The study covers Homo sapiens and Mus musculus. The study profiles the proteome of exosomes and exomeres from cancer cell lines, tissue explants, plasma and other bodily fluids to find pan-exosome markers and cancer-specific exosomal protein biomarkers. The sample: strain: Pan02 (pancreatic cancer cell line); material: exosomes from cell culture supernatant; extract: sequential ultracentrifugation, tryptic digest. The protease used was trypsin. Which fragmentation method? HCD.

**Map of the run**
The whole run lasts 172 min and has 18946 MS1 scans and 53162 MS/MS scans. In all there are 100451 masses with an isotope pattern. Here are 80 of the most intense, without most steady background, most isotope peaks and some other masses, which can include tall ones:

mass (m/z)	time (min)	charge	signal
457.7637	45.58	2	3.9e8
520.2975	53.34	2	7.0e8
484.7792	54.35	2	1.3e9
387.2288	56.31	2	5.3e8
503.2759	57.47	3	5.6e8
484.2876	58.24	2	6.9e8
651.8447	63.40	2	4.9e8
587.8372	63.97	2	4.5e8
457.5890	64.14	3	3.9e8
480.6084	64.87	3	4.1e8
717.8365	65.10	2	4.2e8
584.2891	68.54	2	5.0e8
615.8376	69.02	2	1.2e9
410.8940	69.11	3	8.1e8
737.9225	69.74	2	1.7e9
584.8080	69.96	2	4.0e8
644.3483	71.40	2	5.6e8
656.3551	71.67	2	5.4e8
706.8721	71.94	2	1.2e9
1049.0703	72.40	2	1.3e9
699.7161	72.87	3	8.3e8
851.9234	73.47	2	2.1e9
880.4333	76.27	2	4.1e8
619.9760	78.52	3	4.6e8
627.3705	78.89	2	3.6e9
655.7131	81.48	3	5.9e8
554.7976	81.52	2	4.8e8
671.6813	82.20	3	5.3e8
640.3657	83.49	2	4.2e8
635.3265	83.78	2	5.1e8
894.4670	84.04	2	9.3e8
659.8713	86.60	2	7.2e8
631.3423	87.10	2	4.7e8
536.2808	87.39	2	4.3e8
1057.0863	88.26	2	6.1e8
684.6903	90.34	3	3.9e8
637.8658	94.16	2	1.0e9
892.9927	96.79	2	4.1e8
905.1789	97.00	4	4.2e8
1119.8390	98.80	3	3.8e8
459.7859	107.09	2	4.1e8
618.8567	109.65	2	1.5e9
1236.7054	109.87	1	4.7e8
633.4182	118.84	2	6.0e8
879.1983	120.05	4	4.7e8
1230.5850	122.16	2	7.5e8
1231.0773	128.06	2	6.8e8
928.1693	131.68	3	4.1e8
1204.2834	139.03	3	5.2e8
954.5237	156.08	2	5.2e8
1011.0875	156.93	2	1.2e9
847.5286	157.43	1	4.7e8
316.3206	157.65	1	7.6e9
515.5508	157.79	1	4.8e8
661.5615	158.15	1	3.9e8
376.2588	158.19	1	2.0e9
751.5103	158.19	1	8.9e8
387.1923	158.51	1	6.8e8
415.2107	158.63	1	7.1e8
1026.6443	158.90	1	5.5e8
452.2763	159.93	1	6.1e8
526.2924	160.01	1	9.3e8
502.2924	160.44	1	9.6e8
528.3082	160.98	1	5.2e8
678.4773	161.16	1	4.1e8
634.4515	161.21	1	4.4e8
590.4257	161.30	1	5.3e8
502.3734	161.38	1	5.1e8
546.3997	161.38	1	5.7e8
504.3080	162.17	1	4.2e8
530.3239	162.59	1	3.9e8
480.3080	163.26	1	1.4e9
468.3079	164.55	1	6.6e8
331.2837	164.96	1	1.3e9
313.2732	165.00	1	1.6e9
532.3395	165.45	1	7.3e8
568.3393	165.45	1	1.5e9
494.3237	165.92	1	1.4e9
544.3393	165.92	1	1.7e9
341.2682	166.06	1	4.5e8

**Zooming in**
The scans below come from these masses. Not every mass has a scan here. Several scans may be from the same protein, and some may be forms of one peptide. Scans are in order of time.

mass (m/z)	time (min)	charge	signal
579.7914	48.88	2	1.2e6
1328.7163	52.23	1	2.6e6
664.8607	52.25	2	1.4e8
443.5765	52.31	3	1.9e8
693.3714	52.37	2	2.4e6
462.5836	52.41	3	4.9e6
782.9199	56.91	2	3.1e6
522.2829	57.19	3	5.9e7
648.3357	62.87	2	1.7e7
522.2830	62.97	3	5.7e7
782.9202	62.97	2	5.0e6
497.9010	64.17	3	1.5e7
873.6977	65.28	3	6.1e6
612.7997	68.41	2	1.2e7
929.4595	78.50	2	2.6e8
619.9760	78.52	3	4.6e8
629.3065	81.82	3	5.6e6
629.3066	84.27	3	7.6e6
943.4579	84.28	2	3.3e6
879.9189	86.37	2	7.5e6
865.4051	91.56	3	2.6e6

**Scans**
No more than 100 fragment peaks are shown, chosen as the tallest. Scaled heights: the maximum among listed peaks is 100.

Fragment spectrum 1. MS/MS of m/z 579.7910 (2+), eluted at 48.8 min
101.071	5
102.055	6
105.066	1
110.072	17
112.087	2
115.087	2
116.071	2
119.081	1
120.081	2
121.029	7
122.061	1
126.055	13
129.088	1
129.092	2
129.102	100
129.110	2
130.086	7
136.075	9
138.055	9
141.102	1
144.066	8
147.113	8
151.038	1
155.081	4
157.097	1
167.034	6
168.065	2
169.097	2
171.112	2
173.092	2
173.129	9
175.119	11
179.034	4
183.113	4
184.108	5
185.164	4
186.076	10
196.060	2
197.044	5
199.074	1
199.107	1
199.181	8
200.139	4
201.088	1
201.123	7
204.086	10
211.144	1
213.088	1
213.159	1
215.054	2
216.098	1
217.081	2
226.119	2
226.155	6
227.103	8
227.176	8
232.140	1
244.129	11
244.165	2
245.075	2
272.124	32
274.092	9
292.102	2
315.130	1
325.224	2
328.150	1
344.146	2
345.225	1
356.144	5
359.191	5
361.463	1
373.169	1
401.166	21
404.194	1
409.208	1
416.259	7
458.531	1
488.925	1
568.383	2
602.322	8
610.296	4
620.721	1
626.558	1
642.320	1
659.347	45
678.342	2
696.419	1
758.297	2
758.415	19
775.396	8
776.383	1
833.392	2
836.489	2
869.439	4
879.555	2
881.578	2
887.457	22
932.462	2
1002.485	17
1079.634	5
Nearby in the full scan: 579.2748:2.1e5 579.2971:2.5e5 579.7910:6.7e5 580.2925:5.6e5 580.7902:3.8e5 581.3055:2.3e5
Candidate sequences:
1. [Carbamidomethyl]-VDEVGGEALGR, good
Peak identities: y1 = 175.119, y2 = 232.140, y3 = 345.225, y4 = 416.259, y6 = 602.322, y7 = 659.347, y8 = 758.415, y9 = 887.457, y10 = 1002.485, b1 = 157.097, b2 = 272.124, b3 = 401.166, y7-17 = 642.320, y9-18 = 869.439, a1 = 129.102, a2 = 244.129, a3 = 373.169, internal LG = 171.112, internal EA-28 = 173.092, internal EA = 201.088, internal DE-28 = 217.081, internal DE = 245.075, internal GGEA = 315.130, internal DEV = 344.146, imm. E = 102.055, imm. R-17 = 112.087

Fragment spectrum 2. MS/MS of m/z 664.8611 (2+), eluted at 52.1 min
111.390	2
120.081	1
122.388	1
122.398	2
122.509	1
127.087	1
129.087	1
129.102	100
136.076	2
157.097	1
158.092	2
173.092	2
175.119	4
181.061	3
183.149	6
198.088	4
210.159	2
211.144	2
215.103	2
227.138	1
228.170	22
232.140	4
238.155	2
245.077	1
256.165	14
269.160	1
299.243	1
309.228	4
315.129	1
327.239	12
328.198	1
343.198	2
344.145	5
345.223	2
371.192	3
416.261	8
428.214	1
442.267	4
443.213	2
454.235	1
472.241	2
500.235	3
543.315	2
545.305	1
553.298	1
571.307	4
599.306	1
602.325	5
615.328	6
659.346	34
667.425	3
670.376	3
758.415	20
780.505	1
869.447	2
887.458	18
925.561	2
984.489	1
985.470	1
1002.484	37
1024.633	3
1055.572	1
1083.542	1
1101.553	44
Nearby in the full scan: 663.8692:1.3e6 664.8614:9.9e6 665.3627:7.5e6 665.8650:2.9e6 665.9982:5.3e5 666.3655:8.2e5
Against scan 1, this peptide measures about 170.14 Da heavier. The peaks in common include that scan's y2, y3, y4, y6, y7, y8, y9 and y10. Shifted by that mass: that scan's b1 to 327.239 (b3 here), b2 to 442.267 (b4 here), b3 to 571.307 (b5 here).
Candidate sequences:
1. VKVDEVGGEALGR, firm
Peak identities: y1 = 175.119, y2 = 232.140, y3 = 345.223, y4 = 416.261, y5 = 545.305, y6 = 602.325, y7 = 659.346, y8 = 758.415, y9 = 887.458, y10 = 1002.484, y11 = 1101.553, y12^2+ = 615.328, b2 = 228.170, b3 = 327.239, b4 = 442.267, b5 = 571.307, b6 = 670.376, y1-17 = 158.092, y3-17 = 328.198, y9-18 = 869.447, y11-18 = 1083.542, b2-18 = 210.159, b2-17 = 211.144, b3-18 = 309.228, b5-18 = 553.298, a3 = 299.243, a5 = 543.315, internal VG-28 = 129.102, internal VG = 157.097, internal VD = 215.103, internal DE = 245.077, internal GGEA = 315.129, internal KVD = 343.198, internal VDE = 344.145, internal GEAL = 371.192, internal VDEV = 443.213, internal KVDE = 472.241

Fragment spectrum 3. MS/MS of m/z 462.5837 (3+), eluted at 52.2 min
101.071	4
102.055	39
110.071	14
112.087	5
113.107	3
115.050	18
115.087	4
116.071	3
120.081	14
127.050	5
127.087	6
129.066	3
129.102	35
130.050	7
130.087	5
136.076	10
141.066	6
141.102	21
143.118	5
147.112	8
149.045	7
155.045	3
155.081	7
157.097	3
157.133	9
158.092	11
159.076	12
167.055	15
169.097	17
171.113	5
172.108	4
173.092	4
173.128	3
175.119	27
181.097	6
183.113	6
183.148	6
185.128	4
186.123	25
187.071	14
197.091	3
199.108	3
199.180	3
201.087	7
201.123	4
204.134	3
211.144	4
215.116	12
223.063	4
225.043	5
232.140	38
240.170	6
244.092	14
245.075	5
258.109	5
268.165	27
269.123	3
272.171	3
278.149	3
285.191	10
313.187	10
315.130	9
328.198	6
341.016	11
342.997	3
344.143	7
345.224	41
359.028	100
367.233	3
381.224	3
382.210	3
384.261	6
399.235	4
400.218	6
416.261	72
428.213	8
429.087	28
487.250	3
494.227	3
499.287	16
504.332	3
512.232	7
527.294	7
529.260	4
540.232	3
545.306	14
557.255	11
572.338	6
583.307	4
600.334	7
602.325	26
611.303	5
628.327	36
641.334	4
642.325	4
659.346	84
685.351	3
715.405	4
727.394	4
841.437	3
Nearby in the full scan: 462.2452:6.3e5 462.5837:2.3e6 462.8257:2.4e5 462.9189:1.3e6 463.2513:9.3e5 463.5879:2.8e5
Compared with scan 2, this peptide measures about 57.02 Da heavier. Recurring here: scan 2's y1, y2, y3, y4, y5, y6 and y7. Shifted by that mass: that scan's b2 to 285.191, b3 to 384.261, b4 to 499.287, b5 to 628.327, b6 to 727.394.
Candidate sequences:
1. [Carbamidomethyl]-VKVDEVGGEALGR, good
Peak identities: y1 = 175.119, y2 = 232.140, y3 = 345.224, y4 = 416.261, y5 = 545.306, y6 = 602.325, y7 = 659.346, b1 = 157.097, b2 = 285.191, b3 = 384.261, b4 = 499.287, b5 = 628.327, b6 = 727.394, b8 = 841.437, y1-17 = 158.092, y2-17 = 215.116, y3-17 = 328.198, y4-17 = 399.235, y5-18 = 527.294, y7-18 = 641.334, y7-17 = 642.325, b2-17 = 268.165, b3-17 = 367.233, b5-17 = 611.303, a1 = 129.102, a5 = 600.334, internal GG = 115.050, internal LG-28 = 143.118, internal AL-28 = 157.133, internal GE-28 = 159.076, internal LG = 171.113, internal EA-28 = 173.092, internal AL = 185.128, internal GE = 187.071, internal EA = 201.087, internal GGE = 244.092, internal DE = 245.075, internal GEA = 258.109, internal GGEA = 315.130, internal VDE = 344.143, imm. E = 102.055, imm. R-17 = 112.087

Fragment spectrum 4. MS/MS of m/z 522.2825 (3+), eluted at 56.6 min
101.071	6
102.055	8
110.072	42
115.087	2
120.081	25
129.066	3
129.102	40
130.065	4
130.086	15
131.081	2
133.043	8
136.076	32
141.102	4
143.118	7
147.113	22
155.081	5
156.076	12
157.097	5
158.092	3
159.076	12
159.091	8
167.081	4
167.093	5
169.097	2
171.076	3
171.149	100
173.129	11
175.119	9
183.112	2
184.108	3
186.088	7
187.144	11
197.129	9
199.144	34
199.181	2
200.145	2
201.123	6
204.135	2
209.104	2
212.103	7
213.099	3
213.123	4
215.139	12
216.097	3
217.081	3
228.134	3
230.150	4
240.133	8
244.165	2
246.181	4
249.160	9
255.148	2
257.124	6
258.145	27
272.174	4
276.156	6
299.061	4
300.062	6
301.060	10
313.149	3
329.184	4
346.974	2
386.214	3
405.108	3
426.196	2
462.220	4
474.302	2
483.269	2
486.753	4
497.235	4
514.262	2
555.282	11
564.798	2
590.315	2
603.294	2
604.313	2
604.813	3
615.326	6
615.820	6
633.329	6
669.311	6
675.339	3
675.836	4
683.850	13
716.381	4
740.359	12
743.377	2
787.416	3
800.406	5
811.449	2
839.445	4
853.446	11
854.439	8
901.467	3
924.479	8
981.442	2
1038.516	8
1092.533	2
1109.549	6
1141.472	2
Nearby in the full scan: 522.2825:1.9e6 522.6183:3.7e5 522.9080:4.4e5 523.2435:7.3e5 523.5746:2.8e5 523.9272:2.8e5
Candidate sequences:
1. VVTGVANALAH[Carbamidomethyl]RYH, fair
2. VVTGVANALAHRYH[Carbamidomethyl], speculative
The site of the modification is ambiguous.
Peak identities, taking the likeliest candidate: y1 = 156.076, y4 = 669.311, y5 = 740.359, y6 = 853.446, y7 = 924.479, y8 = 1038.516, y9 = 1109.549, y9^2+ = 555.282, y10^2+ = 604.813, y11^2+ = 633.329, y12^2+ = 683.850, b2 = 199.144, y9-17 = 1092.533, y12-17^2+ = 675.339, a2 = 171.149, internal GVA = 228.134, internal VTG-18 = 240.133, internal ANA = 257.124, internal VTG = 258.145, internal TGVA = 329.184, imm. H = 110.072, imm. Y = 136.076, y12-17^2+ isotope = 675.836

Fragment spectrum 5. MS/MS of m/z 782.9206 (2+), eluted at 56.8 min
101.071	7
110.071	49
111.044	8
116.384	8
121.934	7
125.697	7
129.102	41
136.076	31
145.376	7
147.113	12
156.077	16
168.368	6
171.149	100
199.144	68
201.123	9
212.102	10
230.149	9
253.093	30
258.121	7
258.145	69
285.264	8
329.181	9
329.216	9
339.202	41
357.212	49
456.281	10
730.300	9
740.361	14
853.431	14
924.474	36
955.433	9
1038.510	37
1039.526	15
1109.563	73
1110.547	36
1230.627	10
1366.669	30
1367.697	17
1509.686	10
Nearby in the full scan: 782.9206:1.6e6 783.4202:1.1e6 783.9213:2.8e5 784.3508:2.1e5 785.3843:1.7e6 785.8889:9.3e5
Candidate sequences:
1. VVTGVANALAH[Carbamidomethyl]RYH, fair
Peak identities: y1 = 156.077, y5 = 740.361, y6 = 853.431, y7 = 924.474, y8 = 1038.510, y9 = 1109.563, b2 = 199.144, b4 = 357.212, b5 = 456.281, b4-18 = 339.202, a2 = 171.149, a4 = 329.216, internal VT = 201.123, internal VTG = 258.145, internal TGVA = 329.181, imm. H = 110.071, imm. Y = 136.076

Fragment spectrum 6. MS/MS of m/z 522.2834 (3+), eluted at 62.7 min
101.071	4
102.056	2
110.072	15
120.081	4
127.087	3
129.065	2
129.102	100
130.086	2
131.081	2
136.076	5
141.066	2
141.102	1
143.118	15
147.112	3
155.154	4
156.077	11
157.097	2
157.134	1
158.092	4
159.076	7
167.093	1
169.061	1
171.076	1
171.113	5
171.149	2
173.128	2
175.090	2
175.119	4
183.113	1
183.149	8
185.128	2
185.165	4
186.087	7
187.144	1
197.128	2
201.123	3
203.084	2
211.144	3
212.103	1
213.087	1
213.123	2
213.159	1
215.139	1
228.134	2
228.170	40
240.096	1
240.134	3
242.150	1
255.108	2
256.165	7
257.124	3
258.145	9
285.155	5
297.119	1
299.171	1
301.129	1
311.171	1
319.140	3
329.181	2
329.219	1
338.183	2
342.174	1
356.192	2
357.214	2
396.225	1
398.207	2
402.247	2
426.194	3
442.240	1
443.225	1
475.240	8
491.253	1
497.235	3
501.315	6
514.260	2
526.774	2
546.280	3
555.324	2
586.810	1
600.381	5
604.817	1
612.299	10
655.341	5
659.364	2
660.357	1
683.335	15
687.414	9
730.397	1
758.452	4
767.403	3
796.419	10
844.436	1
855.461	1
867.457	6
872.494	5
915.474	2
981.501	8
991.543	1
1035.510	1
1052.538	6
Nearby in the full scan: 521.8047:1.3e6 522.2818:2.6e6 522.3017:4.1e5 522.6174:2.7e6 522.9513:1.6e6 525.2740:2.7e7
Candidate sequences:
1. [Carbamidomethyl]-VVTGVANALAHRYH, good
Peak identities: y1 = 156.077, y2 = 319.140, y3 = 475.240, y4 = 612.299, y5 = 683.335, y5^2+ = 342.174, y6 = 796.419, y7 = 867.457, y8 = 981.501, y8^2+ = 491.253, y9 = 1052.538, y9^2+ = 526.774, y11^2+ = 604.817, y12^2+ = 655.341, b1 = 157.097, b2 = 256.165, b3 = 357.214, y2-18 = 301.129, y9-17 = 1035.510, b4-18 = 396.225, a1 = 129.102, a2 = 228.170, a3 = 329.219, internal TG-28 = 131.081, internal TG-18 = 141.066, internal VA-28 = 143.118, internal AL-28 = 157.134, internal AN-28 = 158.092, internal TG = 159.076, internal VA = 171.113, internal VT-28 = 173.128, internal VT-18 = 183.113, internal AL = 185.128, internal AN = 186.087, internal VT = 201.123, internal GVA = 228.134, internal VTG-18 = 240.134, internal ANA = 257.124, internal VTG = 258.145, internal VAN = 285.155, internal NAL = 299.171, internal TGVA = 329.181, internal VANA = 356.192, imm. H = 110.072, imm. Y = 136.076

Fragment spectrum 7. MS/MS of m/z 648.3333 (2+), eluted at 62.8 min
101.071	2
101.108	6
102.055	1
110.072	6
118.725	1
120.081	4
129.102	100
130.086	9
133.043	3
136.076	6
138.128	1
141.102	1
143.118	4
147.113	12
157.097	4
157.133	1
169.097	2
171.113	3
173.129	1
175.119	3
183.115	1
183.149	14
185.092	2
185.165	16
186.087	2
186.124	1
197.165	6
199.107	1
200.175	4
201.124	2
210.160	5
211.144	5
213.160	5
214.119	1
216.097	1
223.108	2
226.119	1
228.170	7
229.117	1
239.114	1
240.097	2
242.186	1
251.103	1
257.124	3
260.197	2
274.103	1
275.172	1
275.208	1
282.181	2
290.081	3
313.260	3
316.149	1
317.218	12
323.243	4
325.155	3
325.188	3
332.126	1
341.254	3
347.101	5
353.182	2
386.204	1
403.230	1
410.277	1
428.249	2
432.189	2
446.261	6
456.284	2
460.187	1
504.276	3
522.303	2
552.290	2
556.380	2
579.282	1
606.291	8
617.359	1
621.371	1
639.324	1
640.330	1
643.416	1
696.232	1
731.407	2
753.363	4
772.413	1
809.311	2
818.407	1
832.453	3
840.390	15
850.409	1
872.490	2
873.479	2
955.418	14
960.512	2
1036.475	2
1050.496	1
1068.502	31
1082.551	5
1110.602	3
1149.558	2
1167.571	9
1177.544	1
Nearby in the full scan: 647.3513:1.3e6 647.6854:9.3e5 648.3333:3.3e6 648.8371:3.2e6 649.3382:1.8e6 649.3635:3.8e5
Candidate sequences:
1. KVLDSFC[Carbamidomethyl]EGLK, firm
Peak identities: y1 = 147.113, y2 = 260.197, y3 = 317.218, y4 = 446.261, y5 = 606.291, y6 = 753.363, y7 = 840.390, y8 = 955.418, y9 = 1068.502, y10 = 1167.571, b2 = 228.170, b3 = 341.254, b4 = 456.284, b7 = 850.409, b9 = 1036.475, b10 = 1149.558, y1-18 = 129.102, y1-17 = 130.086, y2-18 = 242.186, y4-18 = 428.249, y9-18 = 1050.496, b2-18 = 210.160, b2-17 = 211.144, b3-18 = 323.243, a1 = 101.108, a2 = 200.175, a3 = 313.260, precursor-18^2+ = 639.324, internal LDS = 316.149, internal C[Carbamidomethyl]EG = 347.101, internal C[Carbamidomethyl]EGL = 460.187, imm. E = 102.055, imm. F = 120.081, imm. C(cam) = 133.043

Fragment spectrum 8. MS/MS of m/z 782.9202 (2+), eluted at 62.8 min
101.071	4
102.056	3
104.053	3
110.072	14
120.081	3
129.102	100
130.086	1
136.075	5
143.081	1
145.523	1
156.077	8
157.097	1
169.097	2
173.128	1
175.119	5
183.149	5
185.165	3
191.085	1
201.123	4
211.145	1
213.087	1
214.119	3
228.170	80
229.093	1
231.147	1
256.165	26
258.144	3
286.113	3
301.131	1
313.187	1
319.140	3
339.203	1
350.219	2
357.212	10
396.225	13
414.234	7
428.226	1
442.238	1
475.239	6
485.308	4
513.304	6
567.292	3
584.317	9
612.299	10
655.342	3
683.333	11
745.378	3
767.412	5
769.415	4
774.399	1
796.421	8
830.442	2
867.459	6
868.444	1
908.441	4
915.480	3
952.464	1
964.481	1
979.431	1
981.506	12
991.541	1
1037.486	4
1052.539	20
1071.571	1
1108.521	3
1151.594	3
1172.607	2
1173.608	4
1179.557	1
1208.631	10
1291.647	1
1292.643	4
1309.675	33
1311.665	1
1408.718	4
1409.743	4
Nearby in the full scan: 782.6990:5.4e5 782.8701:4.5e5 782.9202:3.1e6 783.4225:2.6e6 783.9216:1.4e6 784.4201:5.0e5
The same neutral mass as scan 6, in a different charge state and at about the same time. The peaks in common include scan 6's y3, y4, y5, y6, y7, y8, y9 and y12^2+.
Candidate sequences:
1. [Carbamidomethyl]-VVTGVANALAHRYH, fair
Peak identities: y1 = 156.077, y2 = 319.140, y3 = 475.239, y4 = 612.299, y5 = 683.333, y6 = 796.421, y7 = 867.459, y8 = 981.506, y9 = 1052.539, y10 = 1151.594, y11 = 1208.631, y12 = 1309.675, y12^2+ = 655.342, b1 = 157.097, b2 = 256.165, b3 = 357.212, b4 = 414.234, b5 = 513.304, b8 = 769.415, y2-18 = 301.131, y8-17 = 964.481, y12-17 = 1292.643, b3-18 = 339.203, b4-18 = 396.225, a1 = 129.102, a2 = 228.170, a5 = 485.308, precursor-17^2+ = 774.399, internal VT-28 = 173.128, internal VT = 201.123, internal VTG = 258.144, imm. H = 110.072, imm. Y = 136.075

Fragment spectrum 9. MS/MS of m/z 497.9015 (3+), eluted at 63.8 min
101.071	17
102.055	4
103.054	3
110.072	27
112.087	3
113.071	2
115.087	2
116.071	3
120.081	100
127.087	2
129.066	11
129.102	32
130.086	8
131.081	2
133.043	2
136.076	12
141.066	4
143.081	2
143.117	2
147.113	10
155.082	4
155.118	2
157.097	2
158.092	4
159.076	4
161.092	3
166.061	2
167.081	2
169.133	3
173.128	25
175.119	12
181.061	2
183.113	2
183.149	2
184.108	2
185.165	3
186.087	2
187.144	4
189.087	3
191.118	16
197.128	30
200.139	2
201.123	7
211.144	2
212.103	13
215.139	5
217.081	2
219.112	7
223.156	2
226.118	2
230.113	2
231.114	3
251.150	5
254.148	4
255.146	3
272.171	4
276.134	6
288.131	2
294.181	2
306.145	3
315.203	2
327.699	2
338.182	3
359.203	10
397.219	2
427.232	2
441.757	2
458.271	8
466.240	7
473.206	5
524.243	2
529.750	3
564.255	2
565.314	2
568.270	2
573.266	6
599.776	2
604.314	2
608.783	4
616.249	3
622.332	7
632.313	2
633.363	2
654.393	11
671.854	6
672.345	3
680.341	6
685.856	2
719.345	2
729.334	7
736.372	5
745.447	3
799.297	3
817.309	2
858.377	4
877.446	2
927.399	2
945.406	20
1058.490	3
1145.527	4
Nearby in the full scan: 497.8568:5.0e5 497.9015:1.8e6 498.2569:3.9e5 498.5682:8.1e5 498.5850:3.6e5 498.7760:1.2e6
Candidate sequences:
1. GAFASLSELH[Carbamidomethyl]C[Carbamidomethyl]DK, tentative
2. GAFASLSELHC[Carbamidomethyl]D[Carbamidomethyl]K, speculative
The site of the modification is ambiguous.
Peak identities, taking the likeliest candidate: y1 = 147.113, y4 = 616.249, y5 = 729.334, y6 = 858.377, y7 = 945.406, y7^2+ = 473.206, y8 = 1058.490, y8^2+ = 529.750, y9 = 1145.527, y9^2+ = 573.266, y10^2+ = 608.783, b2 = 129.066, b3 = 276.134, y1-18 = 129.102, y1-17 = 130.086, y7-18 = 927.399, y9-18^2+ = 564.255, y10-18^2+ = 599.776, a2 = 101.071, internal FAS = 306.145, internal SELH[Carbamidomethyl] = 524.243, imm. E = 102.055, imm. H = 110.072, imm. F = 120.081, imm. C(cam) = 133.043

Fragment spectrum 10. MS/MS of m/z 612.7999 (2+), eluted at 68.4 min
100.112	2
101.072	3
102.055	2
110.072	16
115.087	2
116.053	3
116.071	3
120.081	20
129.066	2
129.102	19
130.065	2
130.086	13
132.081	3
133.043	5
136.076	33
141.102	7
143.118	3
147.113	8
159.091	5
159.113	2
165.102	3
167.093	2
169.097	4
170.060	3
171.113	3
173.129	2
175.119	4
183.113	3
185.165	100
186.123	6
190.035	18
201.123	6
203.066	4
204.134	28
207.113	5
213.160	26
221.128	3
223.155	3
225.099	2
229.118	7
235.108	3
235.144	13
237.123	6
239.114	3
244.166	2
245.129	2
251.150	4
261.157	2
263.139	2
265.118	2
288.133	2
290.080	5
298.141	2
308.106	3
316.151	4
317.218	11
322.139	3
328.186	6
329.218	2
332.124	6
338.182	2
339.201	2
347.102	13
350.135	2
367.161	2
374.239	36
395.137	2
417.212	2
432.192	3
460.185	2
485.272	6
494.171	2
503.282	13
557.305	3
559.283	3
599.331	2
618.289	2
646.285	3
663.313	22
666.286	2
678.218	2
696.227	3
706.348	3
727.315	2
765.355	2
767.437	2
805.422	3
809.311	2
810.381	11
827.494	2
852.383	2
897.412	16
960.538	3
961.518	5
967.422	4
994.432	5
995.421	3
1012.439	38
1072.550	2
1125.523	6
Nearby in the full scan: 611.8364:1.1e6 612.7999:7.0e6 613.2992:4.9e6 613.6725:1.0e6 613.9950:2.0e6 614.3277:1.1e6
Candidate sequences:
1. VLDSFC[Carbamidomethyl]E[Carbamidomethyl]GLK, tentative
2. VLDSFC[Carbamidomethyl]EGLK[Carbamidomethyl], speculative
The site of the modification is ambiguous.
Peak identities, taking the likeliest candidate: y1 = 147.113, y3 = 317.218, y4 = 503.282, y5 = 663.313, y6 = 810.381, y7 = 897.412, y8 = 1012.439, y9 = 1125.523, b2 = 213.160, b3 = 328.186, y1-18 = 129.102, y1-17 = 130.086, y4-18 = 485.272, y5-17 = 646.285, y8-18 = 994.432, y8-17 = 995.421, a2 = 185.165, internal GL-28 = 143.118, internal GL = 171.113, internal LD-28 = 201.123, internal DS = 203.066, internal SF-28 = 207.113, internal LD = 229.118, internal SF = 235.108, internal LDS-18 = 298.141, internal FC[Carbamidomethyl] = 308.106, internal LDS = 316.151, internal DSF-18 = 332.124, internal C[Carbamidomethyl]E[Carbamidomethyl] = 347.102, internal DSF = 350.135, internal SFC[Carbamidomethyl] = 395.137, internal FC[Carbamidomethyl]E[Carbamidomethyl] = 494.171, imm. F = 120.081, imm. C(cam) = 133.043

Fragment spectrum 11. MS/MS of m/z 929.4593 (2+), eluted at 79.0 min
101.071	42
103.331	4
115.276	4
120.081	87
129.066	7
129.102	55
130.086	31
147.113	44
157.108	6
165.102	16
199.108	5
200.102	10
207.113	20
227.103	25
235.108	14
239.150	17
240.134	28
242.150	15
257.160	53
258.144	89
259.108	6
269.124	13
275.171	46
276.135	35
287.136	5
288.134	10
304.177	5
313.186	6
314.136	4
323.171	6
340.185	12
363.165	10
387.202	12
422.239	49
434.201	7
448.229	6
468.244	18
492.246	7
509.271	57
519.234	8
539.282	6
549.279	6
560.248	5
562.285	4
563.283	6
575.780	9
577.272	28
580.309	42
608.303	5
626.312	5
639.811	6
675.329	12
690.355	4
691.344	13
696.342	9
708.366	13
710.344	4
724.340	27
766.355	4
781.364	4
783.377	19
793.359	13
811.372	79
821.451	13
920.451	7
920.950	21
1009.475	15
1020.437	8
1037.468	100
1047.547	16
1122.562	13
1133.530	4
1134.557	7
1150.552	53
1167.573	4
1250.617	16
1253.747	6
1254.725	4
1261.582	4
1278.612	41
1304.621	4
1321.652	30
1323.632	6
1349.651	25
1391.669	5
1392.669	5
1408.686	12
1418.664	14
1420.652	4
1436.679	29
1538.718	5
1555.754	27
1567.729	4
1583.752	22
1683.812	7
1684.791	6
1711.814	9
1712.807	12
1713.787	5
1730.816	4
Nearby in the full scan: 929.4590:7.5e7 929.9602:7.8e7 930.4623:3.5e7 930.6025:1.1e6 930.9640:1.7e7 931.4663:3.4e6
Candidate sequences:
1. RFGSEFSPELQASFQK, firm
Peak identities: y1 = 147.113, y2 = 275.171, y3 = 422.239, y4 = 509.271, y5 = 580.309, y6 = 708.366, y7 = 821.451, y9 = 1047.547, b2 = 304.177, b4 = 448.229, b5 = 577.272, b6 = 724.340, b7 = 811.372, b9 = 1037.468, b9^2+ = 519.234, b10 = 1150.552, b10^2+ = 575.780, b11 = 1278.612, b11^2+ = 639.811, b12 = 1349.651, b12^2+ = 675.329, b13 = 1436.679, b14 = 1583.752, b15 = 1711.814, y1-18 = 129.102, y1-17 = 130.086, y2-18 = 257.160, y2-17 = 258.144, y4-17 = 492.246, y5-17 = 563.283, y6-18 = 690.355, y6-17 = 691.344, y12-18 = 1392.669, y15-18 = 1683.812, y15-17 = 1684.791, b5-17 = 560.248, b7-18 = 793.359, b9-17 = 1020.437, b10-17 = 1133.530, b11-17 = 1261.582, b13-18 = 1418.664, b14-18^2+ = 783.377, a5 = 549.279, a6 = 696.342, a9 = 1009.475, a10 = 1122.562, a11 = 1250.617, a12 = 1321.652, a13 = 1408.686, a14 = 1555.754, precursor-18^2+ = 920.451, precursor-17^2+ = 920.950, internal PE-28 = 199.108, internal QA = 200.102, internal FS-28 = 207.113, internal PE = 227.103, internal FS = 235.108, internal LQ = 242.150, internal QAS-18 = 269.124, internal FQ = 276.135, internal QAS = 287.136, internal LQA = 313.186, internal SPE = 314.136, internal PEL = 340.185, internal SFQ = 363.165, internal QASF = 434.201, internal PELQ = 468.244, internal PELQA = 539.282, internal PELQAS = 626.312, imm. Q = 101.071, imm. F = 120.081, b15 isotope = 1712.807

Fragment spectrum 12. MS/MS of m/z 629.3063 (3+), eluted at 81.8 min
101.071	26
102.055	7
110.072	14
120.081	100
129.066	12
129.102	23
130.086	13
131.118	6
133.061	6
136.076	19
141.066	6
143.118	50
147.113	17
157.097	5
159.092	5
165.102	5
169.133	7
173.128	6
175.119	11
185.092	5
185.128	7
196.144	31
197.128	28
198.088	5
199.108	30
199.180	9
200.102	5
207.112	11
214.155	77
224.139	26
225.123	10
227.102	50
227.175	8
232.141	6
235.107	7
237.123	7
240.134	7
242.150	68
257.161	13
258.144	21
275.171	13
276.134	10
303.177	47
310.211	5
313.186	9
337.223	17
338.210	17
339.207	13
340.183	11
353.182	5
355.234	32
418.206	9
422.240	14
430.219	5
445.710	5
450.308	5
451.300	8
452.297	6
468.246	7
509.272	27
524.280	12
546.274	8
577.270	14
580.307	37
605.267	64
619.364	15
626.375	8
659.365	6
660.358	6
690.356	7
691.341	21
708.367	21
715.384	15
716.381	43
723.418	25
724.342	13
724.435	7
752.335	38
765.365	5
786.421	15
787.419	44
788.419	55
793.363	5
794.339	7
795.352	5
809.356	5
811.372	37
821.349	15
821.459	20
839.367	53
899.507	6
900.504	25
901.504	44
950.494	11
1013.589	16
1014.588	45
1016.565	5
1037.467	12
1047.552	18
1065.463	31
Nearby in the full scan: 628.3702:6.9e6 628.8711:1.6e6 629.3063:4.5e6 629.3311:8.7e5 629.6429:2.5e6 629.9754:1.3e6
Against scan 11, this peptide measures about 27.99 Da heavier. Recurring here: that scan's y1, y2, y3, y4, y5, y6, y7 and y9. Moved by the same mass: that scan's b5 to 605.267, b6 to 752.335, b7 to 839.367, b9 to 1065.463.
Candidate sequences:
1. RFGS[Formyl]EFSPELQASFQK, tentative
2. RFGSEFS[Formyl]PELQASFQK, speculative
3. [Formyl]-RFGSEFSPELQASFQK, speculative
The site of the modification is ambiguous.
Peak identities, taking the likeliest candidate: y1 = 147.113, y2 = 275.171, y3 = 422.240, y4 = 509.272, y5 = 580.307, y6 = 708.367, y7 = 821.459, y8 = 950.494, y9 = 1047.552, y9^2+ = 524.280, b5 = 605.267, b6 = 752.335, b7 = 839.367, b9 = 1065.463, y1-18 = 129.102, y1-17 = 130.086, y2-18 = 257.161, y2-17 = 258.144, y6-18 = 690.356, y6-17 = 691.341, a5 = 577.270, a6 = 724.342, a7 = 811.372, a9 = 1037.467, internal LQA = 313.186, internal PELQ = 468.246, imm. Q = 101.071, imm. E = 102.055, imm. F = 120.081

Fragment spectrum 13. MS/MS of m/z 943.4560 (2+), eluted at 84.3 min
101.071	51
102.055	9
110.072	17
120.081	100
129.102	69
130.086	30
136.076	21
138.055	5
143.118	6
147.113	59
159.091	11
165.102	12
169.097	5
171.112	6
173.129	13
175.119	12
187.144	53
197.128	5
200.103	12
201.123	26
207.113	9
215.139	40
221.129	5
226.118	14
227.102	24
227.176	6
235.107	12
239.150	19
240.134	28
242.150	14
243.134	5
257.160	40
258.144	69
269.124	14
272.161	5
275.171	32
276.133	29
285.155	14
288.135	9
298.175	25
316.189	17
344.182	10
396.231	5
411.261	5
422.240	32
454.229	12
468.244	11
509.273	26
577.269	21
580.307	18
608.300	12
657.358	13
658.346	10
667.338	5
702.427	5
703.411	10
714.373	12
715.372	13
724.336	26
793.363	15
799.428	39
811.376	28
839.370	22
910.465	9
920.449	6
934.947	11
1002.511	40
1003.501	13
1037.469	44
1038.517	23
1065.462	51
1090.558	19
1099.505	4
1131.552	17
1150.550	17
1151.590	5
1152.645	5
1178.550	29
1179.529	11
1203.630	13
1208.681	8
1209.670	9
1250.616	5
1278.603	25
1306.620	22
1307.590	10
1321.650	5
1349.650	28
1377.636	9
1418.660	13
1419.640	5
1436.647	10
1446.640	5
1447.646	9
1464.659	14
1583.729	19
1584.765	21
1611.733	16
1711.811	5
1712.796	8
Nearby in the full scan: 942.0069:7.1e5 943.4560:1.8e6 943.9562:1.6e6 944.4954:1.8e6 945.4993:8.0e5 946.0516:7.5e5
Candidate sequences:
1. RFGSEFSPELQAS[Formyl]FQK, tentative
2. RFGSEFS[Formyl]PELQASFQK, speculative
The site of the modification is ambiguous.
Peak identities, taking the likeliest candidate: y1 = 147.113, y2 = 275.171, y3 = 422.240, y5 = 608.300, b5 = 577.269, b6 = 724.336, b7 = 811.376, b9 = 1037.469, b10 = 1150.550, b11 = 1278.603, b12 = 1349.650, b13 = 1464.659, b14 = 1611.733, y1-18 = 129.102, y1-17 = 130.086, y2-18 = 257.160, y2-17 = 258.144, y15-18 = 1711.811, y15-17 = 1712.796, b7-18 = 793.363, b13-18 = 1446.640, b13-17 = 1447.646, a11 = 1250.616, a12 = 1321.650, precursor-17^2+ = 934.947, internal PELQ = 468.244, imm. Q = 101.071, imm. E = 102.055, imm. F = 120.081

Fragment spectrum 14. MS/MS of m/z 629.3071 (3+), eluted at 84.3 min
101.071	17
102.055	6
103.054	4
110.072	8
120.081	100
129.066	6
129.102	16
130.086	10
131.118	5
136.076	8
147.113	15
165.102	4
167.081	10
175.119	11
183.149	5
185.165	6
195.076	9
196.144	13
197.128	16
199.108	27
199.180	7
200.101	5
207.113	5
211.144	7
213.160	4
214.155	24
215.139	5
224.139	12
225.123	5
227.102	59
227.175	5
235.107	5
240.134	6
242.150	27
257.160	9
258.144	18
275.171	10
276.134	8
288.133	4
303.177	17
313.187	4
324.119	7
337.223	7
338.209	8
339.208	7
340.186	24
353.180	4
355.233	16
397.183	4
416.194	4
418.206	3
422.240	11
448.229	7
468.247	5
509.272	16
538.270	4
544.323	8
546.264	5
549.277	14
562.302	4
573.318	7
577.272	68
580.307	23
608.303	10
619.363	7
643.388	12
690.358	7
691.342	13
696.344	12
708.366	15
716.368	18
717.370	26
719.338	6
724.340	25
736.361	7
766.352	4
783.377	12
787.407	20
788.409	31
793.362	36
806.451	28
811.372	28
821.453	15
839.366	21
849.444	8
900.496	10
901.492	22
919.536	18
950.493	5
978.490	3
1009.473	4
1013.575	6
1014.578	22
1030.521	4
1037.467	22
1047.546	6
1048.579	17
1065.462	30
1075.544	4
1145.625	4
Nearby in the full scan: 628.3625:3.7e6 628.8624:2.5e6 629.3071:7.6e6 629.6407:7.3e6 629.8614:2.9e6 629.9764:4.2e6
Candidate sequences: unidentified

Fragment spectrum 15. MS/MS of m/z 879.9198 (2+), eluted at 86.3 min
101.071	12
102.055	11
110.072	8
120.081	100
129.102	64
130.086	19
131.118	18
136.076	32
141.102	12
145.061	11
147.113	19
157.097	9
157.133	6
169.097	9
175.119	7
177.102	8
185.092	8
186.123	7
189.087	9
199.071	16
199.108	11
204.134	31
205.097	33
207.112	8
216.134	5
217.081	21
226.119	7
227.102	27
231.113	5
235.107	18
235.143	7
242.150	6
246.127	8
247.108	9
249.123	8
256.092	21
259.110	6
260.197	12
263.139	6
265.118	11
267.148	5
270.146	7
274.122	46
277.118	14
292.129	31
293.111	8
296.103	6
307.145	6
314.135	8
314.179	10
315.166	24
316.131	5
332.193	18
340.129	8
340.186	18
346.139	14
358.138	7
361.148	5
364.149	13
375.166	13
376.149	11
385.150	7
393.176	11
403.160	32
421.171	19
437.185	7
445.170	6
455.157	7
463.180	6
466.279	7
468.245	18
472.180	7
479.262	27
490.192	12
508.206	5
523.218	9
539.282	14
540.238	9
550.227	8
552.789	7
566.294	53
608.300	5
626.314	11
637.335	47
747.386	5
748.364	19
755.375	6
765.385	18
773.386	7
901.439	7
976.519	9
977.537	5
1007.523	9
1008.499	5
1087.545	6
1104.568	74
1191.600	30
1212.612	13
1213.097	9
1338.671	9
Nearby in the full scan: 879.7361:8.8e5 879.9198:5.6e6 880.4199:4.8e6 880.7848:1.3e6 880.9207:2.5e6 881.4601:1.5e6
Candidate sequences: no confident match

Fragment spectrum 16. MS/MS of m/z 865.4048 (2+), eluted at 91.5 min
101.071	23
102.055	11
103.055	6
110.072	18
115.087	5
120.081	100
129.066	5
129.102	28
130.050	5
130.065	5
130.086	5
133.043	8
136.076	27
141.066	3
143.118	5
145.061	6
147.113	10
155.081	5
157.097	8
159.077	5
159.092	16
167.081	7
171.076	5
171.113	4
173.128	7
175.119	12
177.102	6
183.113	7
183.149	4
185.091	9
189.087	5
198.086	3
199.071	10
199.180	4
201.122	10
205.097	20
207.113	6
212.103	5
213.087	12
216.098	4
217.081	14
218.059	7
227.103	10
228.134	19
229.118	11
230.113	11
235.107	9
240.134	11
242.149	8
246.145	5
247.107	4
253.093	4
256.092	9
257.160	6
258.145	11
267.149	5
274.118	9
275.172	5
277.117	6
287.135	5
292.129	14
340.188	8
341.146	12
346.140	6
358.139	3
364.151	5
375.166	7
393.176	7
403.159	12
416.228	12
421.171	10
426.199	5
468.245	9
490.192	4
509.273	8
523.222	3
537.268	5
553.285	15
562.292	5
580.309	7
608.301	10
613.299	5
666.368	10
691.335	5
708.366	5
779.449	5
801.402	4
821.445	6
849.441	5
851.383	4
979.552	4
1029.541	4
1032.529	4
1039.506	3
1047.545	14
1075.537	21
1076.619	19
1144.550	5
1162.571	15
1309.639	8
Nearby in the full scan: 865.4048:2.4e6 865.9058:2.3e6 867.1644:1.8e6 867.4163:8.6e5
Compared with scan 11, this peptide measures about 128.11 Da lighter. Shared peaks include that scan's y1, y2, y4, y5, y6, y7 and y9.
Candidate sequences:
1. FGSEFS[Formyl]PELQASFQK, good
Peak identities: y1 = 147.113, y2 = 275.172, y4 = 509.273, y5 = 580.309, y6 = 708.366, y7 = 821.445, y9 = 1047.545, y10 = 1162.571, y11 = 1309.639, b2 = 205.097, b3 = 292.129, b4 = 421.171, y1-18 = 129.102, y1-17 = 130.086, y2-18 = 257.160, y2-17 = 258.145, y5-18 = 562.292, y6-17 = 691.335, y9-18 = 1029.541, b3-18 = 274.118, b4-18 = 403.159, a2 = 177.102, a4 = 393.176, internal QAS = 287.135, internal PEL = 340.188, internal SEF-18 = 346.140, internal SEF = 364.151, internal PELQ = 468.245, imm. Q = 101.071, imm. E = 102.055, imm. F = 120.081

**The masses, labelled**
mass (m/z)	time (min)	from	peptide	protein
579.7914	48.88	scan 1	[Carbamidomethyl]-VDEVGGEALGR	Hemoglobin fetal subunit beta (P02081) of Bos taurus (or a close relative), a contaminant
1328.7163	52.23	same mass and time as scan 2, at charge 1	VKVDEVGGEALGR	Hemoglobin fetal subunit beta (P02081) of Bos taurus (or a close relative), a contaminant
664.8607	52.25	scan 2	VKVDEVGGEALGR	Hemoglobin fetal subunit beta (P02081) of Bos taurus (or a close relative), a contaminant
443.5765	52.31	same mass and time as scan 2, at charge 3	VKVDEVGGEALGR	Hemoglobin fetal subunit beta (P02081) of Bos taurus (or a close relative), a contaminant
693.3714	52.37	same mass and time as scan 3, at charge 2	[Carbamidomethyl]-VKVDEVGGEALGR	Hemoglobin fetal subunit beta (P02081) of Bos taurus (or a close relative), a contaminant
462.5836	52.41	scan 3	[Carbamidomethyl]-VKVDEVGGEALGR	Hemoglobin fetal subunit beta (P02081) of Bos taurus (or a close relative), a contaminant
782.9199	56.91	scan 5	VVTGVANALAH[Carbamidomethyl]RYH (uncertain)	Hemoglobin fetal subunit beta (P02081) of Bos taurus (or a close relative), a contaminant, if the peptide is right
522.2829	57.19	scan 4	VVTGVANALAH[Carbamidomethyl]RYH (uncertain)	Hemoglobin fetal subunit beta (P02081) of Bos taurus (or a close relative), a contaminant, if the peptide is right
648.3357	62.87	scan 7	KVLDSFC[Carbamidomethyl]EGLK	Hemoglobin fetal subunit beta (P02081) of Bos taurus (or a close relative), a contaminant
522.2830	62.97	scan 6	[Carbamidomethyl]-VVTGVANALAHRYH	Hemoglobin fetal subunit beta (P02081) of Bos taurus (or a close relative), a contaminant
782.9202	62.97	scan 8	[Carbamidomethyl]-VVTGVANALAHRYH (uncertain)	Hemoglobin fetal subunit beta (P02081) of Bos taurus (or a close relative), a contaminant, if the peptide is right
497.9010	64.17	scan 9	GAFASLSELH[Carbamidomethyl]C[Carbamidomethyl]DK (uncertain)	Hemoglobin fetal subunit beta (P02081) of Bos taurus (or a close relative), a contaminant, if the peptide is right
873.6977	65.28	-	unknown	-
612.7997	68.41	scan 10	VLDSFC[Carbamidomethyl]E[Carbamidomethyl]GLK (uncertain)	Hemoglobin fetal subunit beta (P02081) of Bos taurus (or a close relative), a contaminant, if the peptide is right
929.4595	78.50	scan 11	RFGSEFSPELQASFQK	Hemoglobin fetal subunit beta (P02081) of Bos taurus (or a close relative), a contaminant
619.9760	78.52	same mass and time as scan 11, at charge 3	RFGSEFSPELQASFQK	Hemoglobin fetal subunit beta (P02081) of Bos taurus (or a close relative), a contaminant
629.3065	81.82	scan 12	RFGS[Formyl]EFSPELQASFQK (uncertain)	Hemoglobin fetal subunit beta (P02081) of Bos taurus (or a close relative), a contaminant, if the peptide is right
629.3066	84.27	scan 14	unknown	-
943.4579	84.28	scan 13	RFGSEFSPELQAS[Formyl]FQK (only a guess)	Hemoglobin fetal subunit beta (P02081) of Bos taurus (or a close relative), a contaminant, if the peptide is right
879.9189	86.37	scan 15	unknown	-
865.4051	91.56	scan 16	FGSEFS[Formyl]PELQASFQK	Hemoglobin fetal subunit beta (P02081) of Bos taurus (or a close relative), a contaminant

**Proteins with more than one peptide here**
- Scans 1, 2, 3, 6, 7, 11 and 16: 6 peptides of Hemoglobin fetal subunit beta (P02081, Bos taurus), a common contaminant. These scans cover residues 17-29, 65-75 and 116-145 of its 145 residues. Scans 4, 5, 8, 9, 10, 12 and 13 may belong here too.